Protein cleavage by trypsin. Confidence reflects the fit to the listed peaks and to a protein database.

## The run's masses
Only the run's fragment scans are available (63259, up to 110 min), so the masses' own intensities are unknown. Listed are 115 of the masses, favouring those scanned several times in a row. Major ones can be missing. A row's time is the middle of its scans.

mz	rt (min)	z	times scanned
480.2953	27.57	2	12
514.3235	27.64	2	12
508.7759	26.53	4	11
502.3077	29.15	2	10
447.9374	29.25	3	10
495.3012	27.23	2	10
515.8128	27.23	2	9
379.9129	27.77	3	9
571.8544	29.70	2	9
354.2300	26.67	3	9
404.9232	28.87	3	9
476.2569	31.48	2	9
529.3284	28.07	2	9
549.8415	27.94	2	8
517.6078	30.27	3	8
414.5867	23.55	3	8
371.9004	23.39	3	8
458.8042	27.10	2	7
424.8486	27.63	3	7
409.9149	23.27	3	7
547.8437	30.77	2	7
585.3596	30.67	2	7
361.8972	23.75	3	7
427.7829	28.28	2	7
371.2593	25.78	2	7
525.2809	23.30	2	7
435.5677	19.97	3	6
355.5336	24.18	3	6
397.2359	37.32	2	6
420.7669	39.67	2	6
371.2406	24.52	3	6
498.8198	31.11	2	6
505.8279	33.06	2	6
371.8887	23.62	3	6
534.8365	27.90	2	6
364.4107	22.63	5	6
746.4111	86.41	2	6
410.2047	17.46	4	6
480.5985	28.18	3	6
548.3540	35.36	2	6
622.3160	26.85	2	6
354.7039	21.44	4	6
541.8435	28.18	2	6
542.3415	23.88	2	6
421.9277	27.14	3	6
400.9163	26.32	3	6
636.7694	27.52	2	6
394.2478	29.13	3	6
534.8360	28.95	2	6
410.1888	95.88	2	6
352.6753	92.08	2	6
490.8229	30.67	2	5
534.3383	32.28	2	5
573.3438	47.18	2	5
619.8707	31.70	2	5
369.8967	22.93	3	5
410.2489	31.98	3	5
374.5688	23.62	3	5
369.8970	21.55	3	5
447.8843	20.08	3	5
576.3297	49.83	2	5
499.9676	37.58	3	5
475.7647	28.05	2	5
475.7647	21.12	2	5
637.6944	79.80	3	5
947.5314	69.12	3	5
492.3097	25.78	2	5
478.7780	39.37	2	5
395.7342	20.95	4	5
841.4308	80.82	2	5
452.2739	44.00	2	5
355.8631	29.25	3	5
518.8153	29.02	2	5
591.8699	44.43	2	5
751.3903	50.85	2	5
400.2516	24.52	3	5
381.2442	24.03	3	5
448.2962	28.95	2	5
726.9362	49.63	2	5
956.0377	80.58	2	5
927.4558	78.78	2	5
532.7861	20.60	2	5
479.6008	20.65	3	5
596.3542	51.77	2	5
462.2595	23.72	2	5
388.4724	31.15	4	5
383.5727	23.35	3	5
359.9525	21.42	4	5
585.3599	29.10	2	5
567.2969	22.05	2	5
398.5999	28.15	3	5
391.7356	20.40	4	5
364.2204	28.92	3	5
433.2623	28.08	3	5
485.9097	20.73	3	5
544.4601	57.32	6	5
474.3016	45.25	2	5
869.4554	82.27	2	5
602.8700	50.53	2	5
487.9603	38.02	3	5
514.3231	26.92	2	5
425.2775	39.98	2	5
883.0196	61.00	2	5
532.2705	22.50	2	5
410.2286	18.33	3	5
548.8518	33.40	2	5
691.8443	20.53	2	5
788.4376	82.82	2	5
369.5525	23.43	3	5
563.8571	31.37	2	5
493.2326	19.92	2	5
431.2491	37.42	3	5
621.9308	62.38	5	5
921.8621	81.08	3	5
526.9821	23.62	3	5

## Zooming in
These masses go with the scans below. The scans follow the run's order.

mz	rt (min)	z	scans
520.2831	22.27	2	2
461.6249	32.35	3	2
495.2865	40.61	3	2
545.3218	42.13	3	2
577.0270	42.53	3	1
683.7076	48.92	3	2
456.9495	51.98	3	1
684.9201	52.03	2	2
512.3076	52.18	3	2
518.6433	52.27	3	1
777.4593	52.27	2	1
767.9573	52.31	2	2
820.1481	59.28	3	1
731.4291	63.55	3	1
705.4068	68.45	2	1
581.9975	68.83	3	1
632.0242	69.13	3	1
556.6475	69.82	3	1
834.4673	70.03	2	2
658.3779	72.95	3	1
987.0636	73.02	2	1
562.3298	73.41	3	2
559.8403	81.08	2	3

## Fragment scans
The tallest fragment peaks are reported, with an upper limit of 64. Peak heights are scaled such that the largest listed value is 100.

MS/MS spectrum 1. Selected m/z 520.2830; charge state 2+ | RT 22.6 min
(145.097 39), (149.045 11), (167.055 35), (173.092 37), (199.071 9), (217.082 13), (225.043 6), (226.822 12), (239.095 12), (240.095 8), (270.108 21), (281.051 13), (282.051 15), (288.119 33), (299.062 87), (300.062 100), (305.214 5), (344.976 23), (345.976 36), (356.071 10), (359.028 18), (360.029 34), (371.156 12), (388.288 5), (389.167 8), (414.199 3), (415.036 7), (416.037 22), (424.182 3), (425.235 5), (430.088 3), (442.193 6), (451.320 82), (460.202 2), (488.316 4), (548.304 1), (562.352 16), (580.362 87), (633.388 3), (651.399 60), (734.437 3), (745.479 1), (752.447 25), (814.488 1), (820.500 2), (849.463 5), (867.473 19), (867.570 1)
Explained peaks: [(580.362, "y2"), (451.320, "y1"), (651.399, "y3"), (173.092, "a2"), (288.119, "b3"), (752.447, "y4"), (270.108, "b3-H2O"), (562.352, "y2-H2O"), (371.156, "b4-H2O"), (389.167, "b4"), (442.193, "b5-H2O"), (305.214, "intact tag"), (734.437, "y4-H2O"), (633.388, "y3-H2O"), (460.202, "b5")]
Assignment: [+42.0106]-ASSTAEK[+304.2071], probability 40%

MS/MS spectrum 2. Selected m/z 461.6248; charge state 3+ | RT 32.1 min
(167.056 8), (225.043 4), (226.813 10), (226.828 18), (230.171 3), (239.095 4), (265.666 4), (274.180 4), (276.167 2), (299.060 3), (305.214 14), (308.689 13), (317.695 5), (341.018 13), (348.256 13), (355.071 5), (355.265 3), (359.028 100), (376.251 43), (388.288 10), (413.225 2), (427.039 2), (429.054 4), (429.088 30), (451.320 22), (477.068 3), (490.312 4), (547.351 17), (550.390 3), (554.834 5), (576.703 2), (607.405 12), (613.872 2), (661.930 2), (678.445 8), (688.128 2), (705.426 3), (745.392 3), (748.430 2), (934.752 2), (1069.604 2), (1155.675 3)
Explained peaks: [(451.320, "y1"), (547.351, "b2"), (305.214, "intact tag"), (308.689, "b3-H2O^2"), (607.405, "y3"), (678.445, "y4"), (317.695, "b3^2"), (274.180, "b2^2"), (265.666, "b2-NH3^2"), (550.390, "y2"), (705.426, "b4")]
Assignment: NK[+304.2071]SAAGVK[+304.2071], probability 99%

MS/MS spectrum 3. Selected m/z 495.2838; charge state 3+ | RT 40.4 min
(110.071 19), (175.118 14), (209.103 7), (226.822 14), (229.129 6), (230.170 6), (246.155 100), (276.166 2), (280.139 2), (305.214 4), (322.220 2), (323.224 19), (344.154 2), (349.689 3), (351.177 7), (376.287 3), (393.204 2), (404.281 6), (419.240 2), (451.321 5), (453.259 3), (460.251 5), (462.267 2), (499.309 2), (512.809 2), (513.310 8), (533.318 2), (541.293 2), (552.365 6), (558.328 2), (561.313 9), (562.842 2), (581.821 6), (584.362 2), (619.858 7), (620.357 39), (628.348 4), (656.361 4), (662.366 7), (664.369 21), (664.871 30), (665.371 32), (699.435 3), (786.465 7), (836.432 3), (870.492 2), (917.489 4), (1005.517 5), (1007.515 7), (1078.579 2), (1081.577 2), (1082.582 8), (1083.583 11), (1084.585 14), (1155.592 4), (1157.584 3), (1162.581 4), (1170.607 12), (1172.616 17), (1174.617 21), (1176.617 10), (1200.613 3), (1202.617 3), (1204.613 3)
Explained peaks: [(665.371, "y10-NH3^2"), (110.071, "immonium H"), (561.313, "b6"), (786.465, "y4"), (351.177, "b4"), (209.103, "b2"), (552.365, "y2"), (451.321, "y1"), (305.214, "intact tag"), (699.435, "y3"), (349.689, "b7^2"), (453.259, "y5-H2O^2"), (280.139, "b3"), (462.267, "y5^2"), (533.318, "a6"), (393.204, "b8^2"), (558.328, "y7-H2O^2")]
Assignment: HAAAPLHSFTK[+304.2071], probability 99%

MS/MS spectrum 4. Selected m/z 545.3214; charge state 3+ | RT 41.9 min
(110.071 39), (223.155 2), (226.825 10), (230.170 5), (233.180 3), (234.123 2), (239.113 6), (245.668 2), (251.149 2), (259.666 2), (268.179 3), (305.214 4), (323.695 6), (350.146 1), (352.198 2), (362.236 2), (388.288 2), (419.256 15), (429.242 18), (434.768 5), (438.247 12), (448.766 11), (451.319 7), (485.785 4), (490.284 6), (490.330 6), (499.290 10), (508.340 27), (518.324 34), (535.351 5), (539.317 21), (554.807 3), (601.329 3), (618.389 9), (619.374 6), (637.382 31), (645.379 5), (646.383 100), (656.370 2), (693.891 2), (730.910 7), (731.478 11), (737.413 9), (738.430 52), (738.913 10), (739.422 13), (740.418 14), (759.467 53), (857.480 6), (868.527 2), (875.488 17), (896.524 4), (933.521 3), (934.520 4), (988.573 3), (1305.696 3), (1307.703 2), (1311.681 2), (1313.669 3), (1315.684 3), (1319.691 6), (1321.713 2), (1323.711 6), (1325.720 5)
Explained peaks: [(646.383, "b4"), (759.467, "b5"), (738.430, "y4"), (110.071, "immonium H"), (518.324, "b3"), (637.382, "y3"), (508.340, "y2"), (539.317, "prec-H2O^3"), (429.242, "y5-H2O^2"), (875.488, "y5"), (419.256, "b2"), (438.247, "y5^2"), (448.766, "b6^2"), (499.290, "b7^2"), (618.389, "a4"), (451.319, "y1"), (490.330, "a3"), (857.480, "y5-H2O"), (619.374, "y3-H2O"), (490.284, "b7-H2O^2"), (239.113, "HT internal"), (305.214, "intact tag"), (896.524, "b6"), (485.785, "y6-H2O^2"), (554.807, "b8-H2O^2"), (988.573, "y6"), (362.236, "b1"), (868.527, "a6"), (251.149, "IH internal"), (223.155, "IH-CO internal"), (352.198, "IHT internal")]
Assignment: [+304.2071]-GGVQIHTEGK[+304.2071], probability 99%

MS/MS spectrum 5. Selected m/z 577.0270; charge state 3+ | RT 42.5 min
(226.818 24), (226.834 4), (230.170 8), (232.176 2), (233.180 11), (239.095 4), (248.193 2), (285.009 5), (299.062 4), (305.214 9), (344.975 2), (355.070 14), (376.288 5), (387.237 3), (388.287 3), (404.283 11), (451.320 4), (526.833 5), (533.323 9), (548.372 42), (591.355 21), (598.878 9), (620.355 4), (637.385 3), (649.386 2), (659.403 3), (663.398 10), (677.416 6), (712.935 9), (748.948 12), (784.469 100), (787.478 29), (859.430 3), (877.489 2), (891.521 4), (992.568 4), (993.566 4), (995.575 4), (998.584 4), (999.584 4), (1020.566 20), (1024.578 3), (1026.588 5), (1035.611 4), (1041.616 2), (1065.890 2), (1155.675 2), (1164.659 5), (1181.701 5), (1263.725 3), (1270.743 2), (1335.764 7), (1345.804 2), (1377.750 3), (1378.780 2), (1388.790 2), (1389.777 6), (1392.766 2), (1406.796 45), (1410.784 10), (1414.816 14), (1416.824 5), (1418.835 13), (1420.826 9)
Explained peaks: [(548.372, "y2"), (591.355, "b5^2"), (404.283, "b1"), (663.398, "y6^2"), (305.214, "intact tag"), (533.323, "b2"), (598.878, "y5^2"), (677.416, "y3"), (526.833, "b4^2"), (1181.701, "b5"), (376.288, "a1"), (620.355, "b3"), (451.320, "y1"), (659.403, "y3-H2O"), (649.386, "ESK[+304.2071] internal")]
Assignment: [+304.2071]-VESK[+304.2071]EPK[+304.2071], probability 99%

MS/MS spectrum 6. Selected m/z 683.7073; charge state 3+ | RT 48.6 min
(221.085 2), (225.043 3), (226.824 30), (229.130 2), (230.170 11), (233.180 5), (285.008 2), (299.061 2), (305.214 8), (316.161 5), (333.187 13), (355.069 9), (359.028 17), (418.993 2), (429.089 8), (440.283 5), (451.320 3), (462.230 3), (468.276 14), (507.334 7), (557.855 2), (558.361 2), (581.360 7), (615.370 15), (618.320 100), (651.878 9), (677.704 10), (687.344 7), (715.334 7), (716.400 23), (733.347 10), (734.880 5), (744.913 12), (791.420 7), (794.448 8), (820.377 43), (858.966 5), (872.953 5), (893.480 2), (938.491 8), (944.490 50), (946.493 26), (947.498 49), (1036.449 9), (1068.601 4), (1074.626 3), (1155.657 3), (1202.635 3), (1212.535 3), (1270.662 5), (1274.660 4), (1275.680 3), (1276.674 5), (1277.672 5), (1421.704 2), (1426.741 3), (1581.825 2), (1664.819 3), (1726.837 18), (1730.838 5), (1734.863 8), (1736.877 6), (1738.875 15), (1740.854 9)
Explained peaks: [(618.320, "y6"), (820.377, "y8"), (716.400, "b7^2"), (615.370, "b5^2"), (468.276, "b1"), (333.187, "y3"), (744.913, "b8^2"), (677.704, "prec-H2O^3"), (733.347, "y7"), (1036.449, "y10"), (794.448, "b9^2"), (305.214, "intact tag"), (581.360, "b2"), (507.334, "b3^2"), (715.334, "y7-H2O"), (791.420, "y12^2"), (858.966, "b10^2"), (734.880, "y11^2"), (316.161, "y3-NH3"), (440.283, "a1"), (462.230, "y4"), (893.480, "b11-H2O^2"), (229.130, "y2-NH3"), (558.361, "b4^2 M+1"), (557.855, "b4^2"), (1581.825, "y12")]
Assignment: [+304.2071]-YLK[+304.2071]TDSN[+0.9840]GVESAR, probability 99%

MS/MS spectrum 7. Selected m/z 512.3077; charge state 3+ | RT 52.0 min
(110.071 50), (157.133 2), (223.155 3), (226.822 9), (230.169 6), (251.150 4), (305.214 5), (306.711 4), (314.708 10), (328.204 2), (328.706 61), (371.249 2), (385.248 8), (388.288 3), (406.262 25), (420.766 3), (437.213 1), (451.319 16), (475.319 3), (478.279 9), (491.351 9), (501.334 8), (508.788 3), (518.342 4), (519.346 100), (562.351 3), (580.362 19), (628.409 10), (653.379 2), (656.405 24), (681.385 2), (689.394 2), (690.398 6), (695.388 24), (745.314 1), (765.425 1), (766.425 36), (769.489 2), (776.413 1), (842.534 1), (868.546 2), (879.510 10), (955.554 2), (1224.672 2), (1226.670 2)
Explained peaks: [(519.346, "b2"), (328.706, "b3^2"), (110.071, "immonium H"), (766.425, "y4"), (406.262, "b1"), (656.405, "b3"), (695.388, "y3"), (580.362, "y2"), (451.319, "y1"), (628.409, "a3"), (879.510, "y5"), (491.351, "a2"), (478.279, "b6^2"), (501.334, "b2-H2O"), (385.248, "b4^2"), (305.214, "intact tag"), (251.150, "LH internal"), (420.766, "b5^2"), (223.155, "LH-CO internal"), (562.351, "y2-H2O"), (508.788, "y6^2"), (769.489, "b4"), (955.554, "b6"), (437.213, "HLAD internal")]
Assignment: [+304.2071]-TLHLADEK[+304.2071], probability 99%

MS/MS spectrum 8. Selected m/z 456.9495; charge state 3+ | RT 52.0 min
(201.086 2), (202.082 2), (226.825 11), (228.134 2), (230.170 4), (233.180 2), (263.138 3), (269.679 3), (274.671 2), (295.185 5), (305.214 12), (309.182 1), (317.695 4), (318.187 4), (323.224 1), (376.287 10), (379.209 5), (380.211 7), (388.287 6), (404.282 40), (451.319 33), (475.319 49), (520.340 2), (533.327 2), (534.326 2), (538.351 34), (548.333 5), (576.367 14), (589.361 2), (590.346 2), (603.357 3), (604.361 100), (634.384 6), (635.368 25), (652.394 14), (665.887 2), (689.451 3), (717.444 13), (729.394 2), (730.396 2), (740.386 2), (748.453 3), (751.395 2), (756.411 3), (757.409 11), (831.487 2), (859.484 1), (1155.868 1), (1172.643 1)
Explained peaks: [(604.361, "b3"), (475.319, "b2"), (404.282, "b1"), (538.351, "y2"), (451.319, "y1"), (635.368, "y3-NH3"), (652.394, "y3"), (576.367, "a3"), (717.444, "b4"), (305.214, "intact tag"), (376.287, "a1"), (634.384, "y3-H2O"), (317.695, "y3-H2O^2"), (318.187, "y3-NH3^2"), (748.453, "y4-NH3"), (689.451, "a4"), (269.679, "y2^2"), (228.134, "LN internal"), (520.340, "y2-H2O"), (201.086, "AE internal"), (831.487, "b5"), (202.082, "NS internal")]
Assignment: [+304.2071]-VAELNSK[+304.2071], probability 99%

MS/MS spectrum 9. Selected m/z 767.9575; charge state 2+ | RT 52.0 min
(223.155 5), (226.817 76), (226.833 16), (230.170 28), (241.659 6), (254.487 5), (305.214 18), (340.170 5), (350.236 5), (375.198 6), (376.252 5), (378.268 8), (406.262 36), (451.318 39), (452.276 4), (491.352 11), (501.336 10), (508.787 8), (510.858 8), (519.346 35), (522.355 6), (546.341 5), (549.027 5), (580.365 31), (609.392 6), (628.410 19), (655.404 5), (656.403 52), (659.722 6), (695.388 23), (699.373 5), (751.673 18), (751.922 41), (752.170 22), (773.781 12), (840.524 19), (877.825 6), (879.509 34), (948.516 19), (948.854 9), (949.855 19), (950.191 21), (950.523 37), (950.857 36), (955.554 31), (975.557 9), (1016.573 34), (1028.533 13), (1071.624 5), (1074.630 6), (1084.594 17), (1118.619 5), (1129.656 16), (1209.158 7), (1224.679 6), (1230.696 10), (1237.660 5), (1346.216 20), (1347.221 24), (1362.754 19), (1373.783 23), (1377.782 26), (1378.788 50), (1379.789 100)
Same neutral mass as scan 7, in a different charge state and at about the same time. Shared peaks include scan 7's b2, b3, b6, y1, y2, y3, y5 and y6^2.
Explained peaks: [(656.403, "b3"), (451.318, "y1"), (406.262, "b1"), (519.346, "b2"), (879.509, "y5"), (1016.573, "y6"), (955.554, "b6"), (580.365, "y2"), (695.388, "y3"), (840.524, "b5"), (628.410, "a3"), (305.214, "intact tag"), (1084.594, "b7"), (1129.656, "y7"), (491.352, "a2"), (501.336, "b2-H2O"), (378.268, "a1"), (508.787, "y6^2")]
Assignment: [+304.2071]-TLHLADEK[+304.2071], probability 99%

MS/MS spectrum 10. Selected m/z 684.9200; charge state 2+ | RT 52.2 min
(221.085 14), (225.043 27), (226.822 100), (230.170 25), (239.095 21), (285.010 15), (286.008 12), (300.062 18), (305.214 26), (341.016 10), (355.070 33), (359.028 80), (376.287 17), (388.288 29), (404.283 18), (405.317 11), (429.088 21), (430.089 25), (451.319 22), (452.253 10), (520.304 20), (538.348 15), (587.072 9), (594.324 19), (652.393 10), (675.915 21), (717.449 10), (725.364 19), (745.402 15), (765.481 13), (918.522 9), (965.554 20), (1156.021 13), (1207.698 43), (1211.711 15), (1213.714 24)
The same neutral mass as scan 8, in a different charge state and at about the same time. The peaks in common include that scan's b1, b4, y1, y2 and y3.
Explained peaks: [(305.214, "intact tag"), (451.319, "y1"), (675.915, "prec-H2O^2"), (965.554, "y6"), (404.283, "b1"), (376.287, "a1"), (538.348, "y2"), (765.481, "y4"), (652.393, "y3"), (717.449, "b4"), (918.522, "b6")]
Assignment: [+304.2071]-VAELNSK[+304.2071], probability 98%

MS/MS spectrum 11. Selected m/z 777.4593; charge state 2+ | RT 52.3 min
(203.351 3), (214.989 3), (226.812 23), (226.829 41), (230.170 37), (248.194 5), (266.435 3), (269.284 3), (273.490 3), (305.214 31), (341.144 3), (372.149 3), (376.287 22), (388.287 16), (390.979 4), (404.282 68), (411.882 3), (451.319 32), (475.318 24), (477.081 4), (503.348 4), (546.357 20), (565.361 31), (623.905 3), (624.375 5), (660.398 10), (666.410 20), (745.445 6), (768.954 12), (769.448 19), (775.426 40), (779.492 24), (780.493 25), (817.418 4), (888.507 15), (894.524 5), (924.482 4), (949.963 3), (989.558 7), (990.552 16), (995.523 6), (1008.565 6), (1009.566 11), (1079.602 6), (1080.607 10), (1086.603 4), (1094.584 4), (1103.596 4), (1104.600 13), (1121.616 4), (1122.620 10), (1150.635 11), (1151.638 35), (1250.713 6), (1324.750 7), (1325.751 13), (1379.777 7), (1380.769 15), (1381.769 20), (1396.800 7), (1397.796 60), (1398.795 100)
Explained peaks: [(404.282, "b1"), (775.426, "b5"), (451.319, "y1"), (305.214, "intact tag"), (565.361, "y2"), (475.318, "b2"), (779.492, "y4"), (376.287, "a1"), (666.410, "y3"), (546.357, "b3"), (990.552, "y6-H2O"), (888.507, "b6"), (768.954, "prec-NH3^2"), (1150.635, "y8"), (660.398, "b4"), (989.558, "b7"), (1079.602, "y7"), (1008.565, "y6"), (894.524, "y5"), (1103.596, "b8"), (372.149, "AAND internal")]
Assignment: [+304.2071]-VAANDLTNK[+304.2071], probability 99%

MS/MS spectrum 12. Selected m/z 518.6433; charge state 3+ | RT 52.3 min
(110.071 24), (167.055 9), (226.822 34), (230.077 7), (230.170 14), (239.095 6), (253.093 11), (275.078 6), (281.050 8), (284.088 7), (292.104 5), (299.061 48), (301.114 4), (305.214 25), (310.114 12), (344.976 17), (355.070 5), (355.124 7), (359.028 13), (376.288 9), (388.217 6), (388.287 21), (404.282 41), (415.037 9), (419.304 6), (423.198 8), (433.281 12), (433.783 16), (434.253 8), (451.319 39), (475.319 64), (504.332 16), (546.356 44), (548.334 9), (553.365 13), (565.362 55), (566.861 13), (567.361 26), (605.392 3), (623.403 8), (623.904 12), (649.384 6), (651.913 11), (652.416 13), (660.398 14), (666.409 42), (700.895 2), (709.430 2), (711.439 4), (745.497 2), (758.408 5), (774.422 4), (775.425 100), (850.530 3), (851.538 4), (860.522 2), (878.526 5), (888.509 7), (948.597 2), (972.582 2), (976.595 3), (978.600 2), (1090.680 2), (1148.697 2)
The same neutral mass as scan 11, at another charge and at about the same time. Shared peaks include scan 11's b2, b3, b4, b5, b6, y1, y2 and y3.
Explained peaks: [(775.425, "b5"), (475.319, "b2"), (565.362, "y2"), (546.356, "b3"), (666.409, "y3"), (404.282, "b1"), (451.319, "y1"), (305.214, "intact tag"), (660.398, "b4"), (548.334, "y2-NH3"), (376.288, "a1"), (230.077, "ND internal"), (888.509, "b6"), (649.384, "y3-NH3"), (301.114, "AND internal")]
Assignment: [+304.2071]-VAANDLTNK[+304.2071], probability 99%

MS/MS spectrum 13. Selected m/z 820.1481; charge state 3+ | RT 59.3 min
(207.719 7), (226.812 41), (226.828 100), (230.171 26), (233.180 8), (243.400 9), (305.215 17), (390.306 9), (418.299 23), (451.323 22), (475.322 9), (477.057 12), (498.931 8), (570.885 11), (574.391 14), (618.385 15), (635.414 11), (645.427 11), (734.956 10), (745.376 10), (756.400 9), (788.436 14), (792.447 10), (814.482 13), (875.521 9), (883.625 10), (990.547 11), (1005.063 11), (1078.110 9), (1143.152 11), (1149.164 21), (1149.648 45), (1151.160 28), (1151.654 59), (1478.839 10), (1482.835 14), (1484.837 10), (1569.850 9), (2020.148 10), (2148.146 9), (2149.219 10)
Explained peaks: [(418.299, "b1"), (451.323, "y1"), (305.215, "intact tag"), (574.391, "b3"), (814.482, "prec-NH3^3"), (990.547, "b7"), (645.427, "b4"), (570.885, "y5^2"), (734.956, "y8^2"), (883.625, "y2"), (875.521, "b6"), (475.322, "b2"), (390.306, "a1")]
Assignment: [+304.2071]-LGVATEDEAQGSIK[+304.2071]K[+304.2071], probability 99%

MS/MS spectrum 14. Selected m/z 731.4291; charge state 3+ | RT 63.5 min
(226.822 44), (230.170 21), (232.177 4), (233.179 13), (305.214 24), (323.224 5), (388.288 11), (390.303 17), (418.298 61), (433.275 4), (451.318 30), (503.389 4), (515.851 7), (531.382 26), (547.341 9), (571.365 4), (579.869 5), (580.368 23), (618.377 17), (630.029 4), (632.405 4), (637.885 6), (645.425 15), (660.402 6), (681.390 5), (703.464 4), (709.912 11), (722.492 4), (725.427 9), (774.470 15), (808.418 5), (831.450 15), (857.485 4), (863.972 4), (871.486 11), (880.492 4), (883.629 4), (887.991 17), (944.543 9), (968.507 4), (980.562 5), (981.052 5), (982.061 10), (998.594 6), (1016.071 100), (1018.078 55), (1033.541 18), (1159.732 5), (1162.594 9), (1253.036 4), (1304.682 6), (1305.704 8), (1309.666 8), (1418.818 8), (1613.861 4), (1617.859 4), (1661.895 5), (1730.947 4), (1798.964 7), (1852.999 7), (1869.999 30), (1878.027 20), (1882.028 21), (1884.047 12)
Explained peaks: [(418.298, "b1"), (451.318, "y1"), (531.382, "b2"), (305.214, "intact tag"), (580.368, "y4^2"), (1033.541, "b7"), (887.991, "y10^2"), (390.303, "a1"), (645.425, "b3"), (774.470, "b4"), (831.450, "y9^2"), (871.486, "b10^2"), (709.912, "y7^2"), (1162.594, "b8"), (725.427, "prec-H2O^3"), (1418.818, "y7"), (1309.666, "b9"), (515.851, "y3^2"), (637.885, "y5^2"), (681.390, "y6^2"), (1159.732, "y4"), (1661.895, "y9"), (571.365, "y4-H2O^2"), (883.629, "y2"), (503.389, "a2")]
Assignment: [+304.2071]-LINEGSDEFK[+304.2071]K[+304.2071], probability 99%

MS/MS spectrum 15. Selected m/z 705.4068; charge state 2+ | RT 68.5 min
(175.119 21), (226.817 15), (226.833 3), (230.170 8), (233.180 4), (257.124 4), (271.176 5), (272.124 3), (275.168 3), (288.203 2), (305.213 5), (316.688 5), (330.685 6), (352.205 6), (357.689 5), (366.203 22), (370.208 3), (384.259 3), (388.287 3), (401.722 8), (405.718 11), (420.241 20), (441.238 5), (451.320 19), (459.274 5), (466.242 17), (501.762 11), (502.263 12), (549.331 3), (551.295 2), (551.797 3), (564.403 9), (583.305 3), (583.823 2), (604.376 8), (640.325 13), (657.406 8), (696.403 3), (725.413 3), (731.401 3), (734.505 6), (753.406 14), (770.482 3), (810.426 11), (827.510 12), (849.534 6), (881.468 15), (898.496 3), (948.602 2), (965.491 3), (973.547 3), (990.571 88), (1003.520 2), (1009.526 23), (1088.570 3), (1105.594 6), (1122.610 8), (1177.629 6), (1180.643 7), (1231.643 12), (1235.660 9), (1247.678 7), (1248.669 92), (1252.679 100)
Explained peaks: [(990.571, "y9"), (1009.526, "b7"), (175.119, "y1"), (420.241, "b1"), (881.468, "b6"), (753.406, "b4"), (640.325, "b3"), (827.510, "y8"), (810.426, "b5"), (657.406, "y6"), (1122.610, "b8"), (271.176, "y2-NH3"), (305.213, "intact tag"), (257.124, "GAQ internal"), (725.413, "a4"), (696.403, "prec-H2O^2"), (370.208, "IGAQ internal"), (583.305, "b2"), (973.547, "y9-NH3"), (384.259, "y3-NH3"), (770.482, "y7"), (288.203, "y2")]
Assignment: [+304.2071]-DYGIGAQILR, probability 99%

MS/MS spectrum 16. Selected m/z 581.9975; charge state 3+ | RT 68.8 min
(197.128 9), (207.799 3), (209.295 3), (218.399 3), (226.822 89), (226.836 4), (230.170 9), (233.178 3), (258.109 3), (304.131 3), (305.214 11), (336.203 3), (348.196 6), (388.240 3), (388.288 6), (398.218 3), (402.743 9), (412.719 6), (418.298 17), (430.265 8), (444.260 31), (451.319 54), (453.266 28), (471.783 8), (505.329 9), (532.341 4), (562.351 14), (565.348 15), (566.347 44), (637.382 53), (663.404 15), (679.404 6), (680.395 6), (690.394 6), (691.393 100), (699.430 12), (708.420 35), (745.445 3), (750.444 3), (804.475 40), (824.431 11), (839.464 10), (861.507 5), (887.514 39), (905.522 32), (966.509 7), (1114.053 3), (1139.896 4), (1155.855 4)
Explained peaks: [(691.393, "b4"), (451.319, "y1"), (637.382, "y3"), (566.347, "y2"), (804.475, "b5"), (887.514, "b6-H2O"), (708.420, "y4"), (905.522, "b6"), (418.298, "b1"), (562.351, "b3"), (305.214, "intact tag"), (839.464, "y5"), (505.329, "b2"), (304.131, "TMA internal"), (258.109, "AAD internal")]
Assignment: [+304.2071]-LSGELTMAADK[+304.2071], probability 99%

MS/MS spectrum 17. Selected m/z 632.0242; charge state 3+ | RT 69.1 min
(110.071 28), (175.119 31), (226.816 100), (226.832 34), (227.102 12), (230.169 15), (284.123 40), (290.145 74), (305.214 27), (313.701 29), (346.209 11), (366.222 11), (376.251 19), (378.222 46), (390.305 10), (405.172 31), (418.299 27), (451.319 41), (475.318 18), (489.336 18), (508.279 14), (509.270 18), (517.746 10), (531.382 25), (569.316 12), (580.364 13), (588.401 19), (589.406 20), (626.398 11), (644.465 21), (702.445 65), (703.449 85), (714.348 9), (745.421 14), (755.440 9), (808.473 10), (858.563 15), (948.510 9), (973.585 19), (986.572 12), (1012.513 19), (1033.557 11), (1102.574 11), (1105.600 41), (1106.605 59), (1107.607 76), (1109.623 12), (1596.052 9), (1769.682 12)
Explained peaks: [(378.222, "b4^2"), (451.319, "y1"), (313.701, "b3^2"), (110.071, "immonium H"), (305.214, "intact tag"), (418.299, "b1"), (489.336, "b2"), (508.279, "b6^2"), (580.364, "y2"), (626.398, "b3"), (808.473, "y4"), (390.305, "a1"), (755.440, "b4")]
Assignment: [+304.2071]-IAHELM[+15.9949]ADLEK[+304.2071], probability 99%

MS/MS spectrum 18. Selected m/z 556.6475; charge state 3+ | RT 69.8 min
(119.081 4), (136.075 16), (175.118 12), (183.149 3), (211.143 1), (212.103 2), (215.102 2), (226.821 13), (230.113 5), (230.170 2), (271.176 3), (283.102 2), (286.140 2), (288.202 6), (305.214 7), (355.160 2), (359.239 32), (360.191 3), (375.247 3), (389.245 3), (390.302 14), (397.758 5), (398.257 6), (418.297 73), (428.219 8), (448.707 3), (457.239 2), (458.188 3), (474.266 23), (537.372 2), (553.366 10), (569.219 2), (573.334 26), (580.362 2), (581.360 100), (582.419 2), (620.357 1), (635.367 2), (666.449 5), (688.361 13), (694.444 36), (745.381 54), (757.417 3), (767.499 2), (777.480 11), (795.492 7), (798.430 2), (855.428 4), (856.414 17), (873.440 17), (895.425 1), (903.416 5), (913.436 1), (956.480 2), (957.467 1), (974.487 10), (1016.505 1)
Explained peaks: [(581.360, "b2"), (418.297, "b1"), (745.381, "y7"), (694.444, "b3"), (359.239, "y3"), (573.334, "y5"), (474.266, "y4"), (873.440, "y8"), (856.414, "y8-NH3"), (136.075, "immonium Y"), (390.302, "a1"), (688.361, "y6"), (175.118, "y1"), (777.480, "b4-H2O"), (553.366, "a2"), (974.487, "y9"), (428.219, "y8-H2O^2"), (795.492, "b4"), (305.214, "intact tag"), (288.202, "y2"), (666.449, "a3"), (230.113, "TQ internal"), (855.428, "y8-H2O"), (271.176, "y2-NH3"), (457.239, "y4-NH3"), (215.102, "DV internal"), (212.103, "TQ-H2O internal"), (286.140, "VDA internal"), (956.480, "y9-H2O"), (767.499, "a4"), (957.467, "y9-NH3")]
Assignment: [+304.2071]-IYLTQGDVDAIR, probability 99%

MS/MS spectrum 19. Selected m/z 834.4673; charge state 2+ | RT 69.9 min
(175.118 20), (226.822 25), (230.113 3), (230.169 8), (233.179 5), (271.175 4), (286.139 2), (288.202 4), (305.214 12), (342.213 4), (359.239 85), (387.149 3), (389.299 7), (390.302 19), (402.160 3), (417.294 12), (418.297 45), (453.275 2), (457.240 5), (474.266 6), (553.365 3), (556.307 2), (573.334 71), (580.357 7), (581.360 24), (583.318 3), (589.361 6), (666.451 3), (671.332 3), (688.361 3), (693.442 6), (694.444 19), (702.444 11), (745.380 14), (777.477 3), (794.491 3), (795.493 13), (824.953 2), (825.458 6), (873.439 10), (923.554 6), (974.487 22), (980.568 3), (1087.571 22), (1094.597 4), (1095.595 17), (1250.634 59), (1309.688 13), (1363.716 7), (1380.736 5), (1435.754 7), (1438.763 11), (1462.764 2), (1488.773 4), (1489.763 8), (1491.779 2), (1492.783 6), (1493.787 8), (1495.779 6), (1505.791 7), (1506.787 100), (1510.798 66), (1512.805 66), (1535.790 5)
Same neutral mass as scan 18, in a different charge state and at about the same time. Shared peaks include scan 18's y2, y3, y4, y5, y6, y7, y8 and y9.
Explained peaks: [(359.239, "y3"), (573.334, "y5"), (1250.634, "y11"), (418.297, "b1"), (581.360, "b2"), (1087.571, "y10"), (974.487, "y9"), (175.118, "y1"), (694.444, "b3"), (390.302, "a1"), (1095.595, "b7"), (745.380, "y7"), (795.493, "b4"), (1309.688, "b9"), (305.214, "intact tag"), (873.439, "y8"), (825.458, "prec-H2O^2"), (474.266, "y4"), (923.554, "b5"), (457.240, "y4-NH3"), (1380.736, "b10"), (288.202, "y2"), (342.213, "y3-NH3"), (271.175, "y2-NH3"), (980.568, "b6"), (688.361, "y6"), (671.332, "y6-NH3"), (387.149, "GDVD internal"), (402.160, "TQGD internal"), (777.477, "b4-H2O"), (230.113, "TQ internal"), (553.365, "a2"), (666.451, "a3"), (286.139, "VDA internal"), (556.307, "y5-NH3")]
Assignment: [+304.2071]-IYLTQGDVDAIR, probability 99%

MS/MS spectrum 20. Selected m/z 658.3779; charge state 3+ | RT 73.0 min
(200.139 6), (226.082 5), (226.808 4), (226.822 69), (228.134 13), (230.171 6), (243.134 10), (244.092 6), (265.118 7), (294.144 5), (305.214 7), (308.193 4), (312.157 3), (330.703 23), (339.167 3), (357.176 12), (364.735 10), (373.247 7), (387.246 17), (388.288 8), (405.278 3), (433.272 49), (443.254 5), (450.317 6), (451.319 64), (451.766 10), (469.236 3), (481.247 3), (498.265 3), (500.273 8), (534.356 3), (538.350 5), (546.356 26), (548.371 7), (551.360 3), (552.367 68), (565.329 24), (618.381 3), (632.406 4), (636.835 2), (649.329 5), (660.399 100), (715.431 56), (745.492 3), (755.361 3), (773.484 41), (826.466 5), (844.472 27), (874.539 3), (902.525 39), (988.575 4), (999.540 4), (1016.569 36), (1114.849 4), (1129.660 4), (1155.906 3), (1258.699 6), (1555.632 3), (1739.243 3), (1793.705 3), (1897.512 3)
Explained peaks: [(660.399, "b3"), (552.367, "y2"), (451.319, "y1"), (715.431, "y3"), (433.272, "b1"), (773.484, "b4"), (902.525, "b5"), (1016.569, "b6"), (844.472, "y4"), (546.356, "b2"), (228.134, "LN internal"), (357.176, "NIE internal"), (243.134, "IE internal"), (305.214, "intact tag"), (265.118, "YT internal"), (244.092, "EN internal"), (1258.699, "b8"), (200.139, "LN-CO internal"), (826.466, "y4-H2O"), (226.082, "EN-H2O internal"), (1129.660, "b7"), (632.406, "a3"), (999.540, "b6-NH3"), (988.575, "a6"), (745.492, "a4"), (534.356, "y2-H2O"), (405.278, "a1"), (339.167, "NIE-H2O internal")]
Assignment: [+304.2071]-QLNIENLEYTK[+304.2071], probability 99%

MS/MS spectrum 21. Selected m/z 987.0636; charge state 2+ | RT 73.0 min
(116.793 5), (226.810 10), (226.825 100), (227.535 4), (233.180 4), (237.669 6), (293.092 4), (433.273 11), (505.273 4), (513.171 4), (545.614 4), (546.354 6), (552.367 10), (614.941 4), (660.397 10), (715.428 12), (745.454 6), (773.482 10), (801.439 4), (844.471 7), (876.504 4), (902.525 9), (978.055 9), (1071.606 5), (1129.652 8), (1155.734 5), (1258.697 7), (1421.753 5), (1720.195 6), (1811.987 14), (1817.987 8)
Same neutral mass as scan 20, in a different charge state and at about the same time. The peaks in common include scan 20's b3, b4, b5, b7, b8, y2, y3 and y4.
Explained peaks: [(715.428, "y3"), (433.273, "b1"), (552.367, "y2"), (773.482, "b4"), (660.397, "b3"), (902.525, "b5"), (978.055, "prec-H2O^2"), (1129.652, "b7"), (1258.697, "b8"), (844.471, "y4"), (546.354, "b2"), (1421.753, "b9"), (1071.606, "y6")]
Assignment: [+304.2071]-QLNIENLEYTK[+304.2071], probability 99%

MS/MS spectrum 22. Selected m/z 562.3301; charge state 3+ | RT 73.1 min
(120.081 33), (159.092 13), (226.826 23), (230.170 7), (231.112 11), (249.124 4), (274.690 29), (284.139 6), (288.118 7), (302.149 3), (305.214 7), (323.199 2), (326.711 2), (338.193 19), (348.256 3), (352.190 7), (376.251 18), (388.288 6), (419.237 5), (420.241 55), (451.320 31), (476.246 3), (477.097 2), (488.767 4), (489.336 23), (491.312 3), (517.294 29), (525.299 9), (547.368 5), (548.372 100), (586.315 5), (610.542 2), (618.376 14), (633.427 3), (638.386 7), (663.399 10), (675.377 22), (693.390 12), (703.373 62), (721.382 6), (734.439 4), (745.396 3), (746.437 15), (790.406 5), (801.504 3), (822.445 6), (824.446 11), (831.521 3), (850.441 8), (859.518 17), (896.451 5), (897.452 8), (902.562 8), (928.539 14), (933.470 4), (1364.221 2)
Explained peaks: -
Assignment: no reliable match

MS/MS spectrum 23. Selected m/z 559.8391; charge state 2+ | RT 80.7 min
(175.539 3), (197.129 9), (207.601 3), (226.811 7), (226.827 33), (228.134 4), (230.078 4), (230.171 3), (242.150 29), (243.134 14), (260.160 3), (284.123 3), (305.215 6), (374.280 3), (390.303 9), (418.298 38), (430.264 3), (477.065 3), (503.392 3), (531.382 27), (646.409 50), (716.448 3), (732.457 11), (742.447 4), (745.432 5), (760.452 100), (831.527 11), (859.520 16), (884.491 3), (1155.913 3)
Explained peaks: [(760.452, "b4"), (646.409, "b3"), (418.298, "b1"), (242.150, "y2-H2O"), (531.382, "b2"), (859.520, "b5"), (243.134, "y2-NH3"), (732.457, "a4"), (831.527, "a5"), (390.303, "a1"), (305.215, "intact tag"), (230.078, "DN internal"), (228.134, "VQ internal"), (742.447, "b4-H2O"), (503.392, "a2"), (260.160, "y2")]
Assignment: [+304.2071]-LIDNVQI, probability 95%

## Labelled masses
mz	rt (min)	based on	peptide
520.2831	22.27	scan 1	[+42.0106]-ASSTAEK[+304.2071] (only a guess)
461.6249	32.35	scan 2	NK[+304.2071]SAAGVK[+304.2071]
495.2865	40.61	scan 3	HAAAPLHSFTK[+304.2071]
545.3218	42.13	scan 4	[+304.2071]-GGVQIHTEGK[+304.2071]
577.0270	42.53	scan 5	[+304.2071]-VESK[+304.2071]EPK[+304.2071]
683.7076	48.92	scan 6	[+304.2071]-YLK[+304.2071]TDSN[+0.9840]GVESAR
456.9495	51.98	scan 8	[+304.2071]-VAELNSK[+304.2071]
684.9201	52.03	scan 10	[+304.2071]-VAELNSK[+304.2071]
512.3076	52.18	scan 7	[+304.2071]-TLHLADEK[+304.2071]
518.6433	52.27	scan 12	[+304.2071]-VAANDLTNK[+304.2071]
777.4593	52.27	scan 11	[+304.2071]-VAANDLTNK[+304.2071]
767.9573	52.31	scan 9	[+304.2071]-TLHLADEK[+304.2071]
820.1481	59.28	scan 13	[+304.2071]-LGVATEDEAQGSIK[+304.2071]K[+304.2071]
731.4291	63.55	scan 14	[+304.2071]-LINEGSDEFK[+304.2071]K[+304.2071]
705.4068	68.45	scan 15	[+304.2071]-DYGIGAQILR
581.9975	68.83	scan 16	[+304.2071]-LSGELTMAADK[+304.2071]
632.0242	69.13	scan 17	[+304.2071]-IAHELM[+15.9949]ADLEK[+304.2071]
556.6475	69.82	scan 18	[+304.2071]-IYLTQGDVDAIR
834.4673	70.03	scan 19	[+304.2071]-IYLTQGDVDAIR
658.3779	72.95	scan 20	[+304.2071]-QLNIENLEYTK[+304.2071]
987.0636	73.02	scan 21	[+304.2071]-QLNIENLEYTK[+304.2071]
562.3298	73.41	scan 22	unknown
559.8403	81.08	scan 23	[+304.2071]-LIDNVQI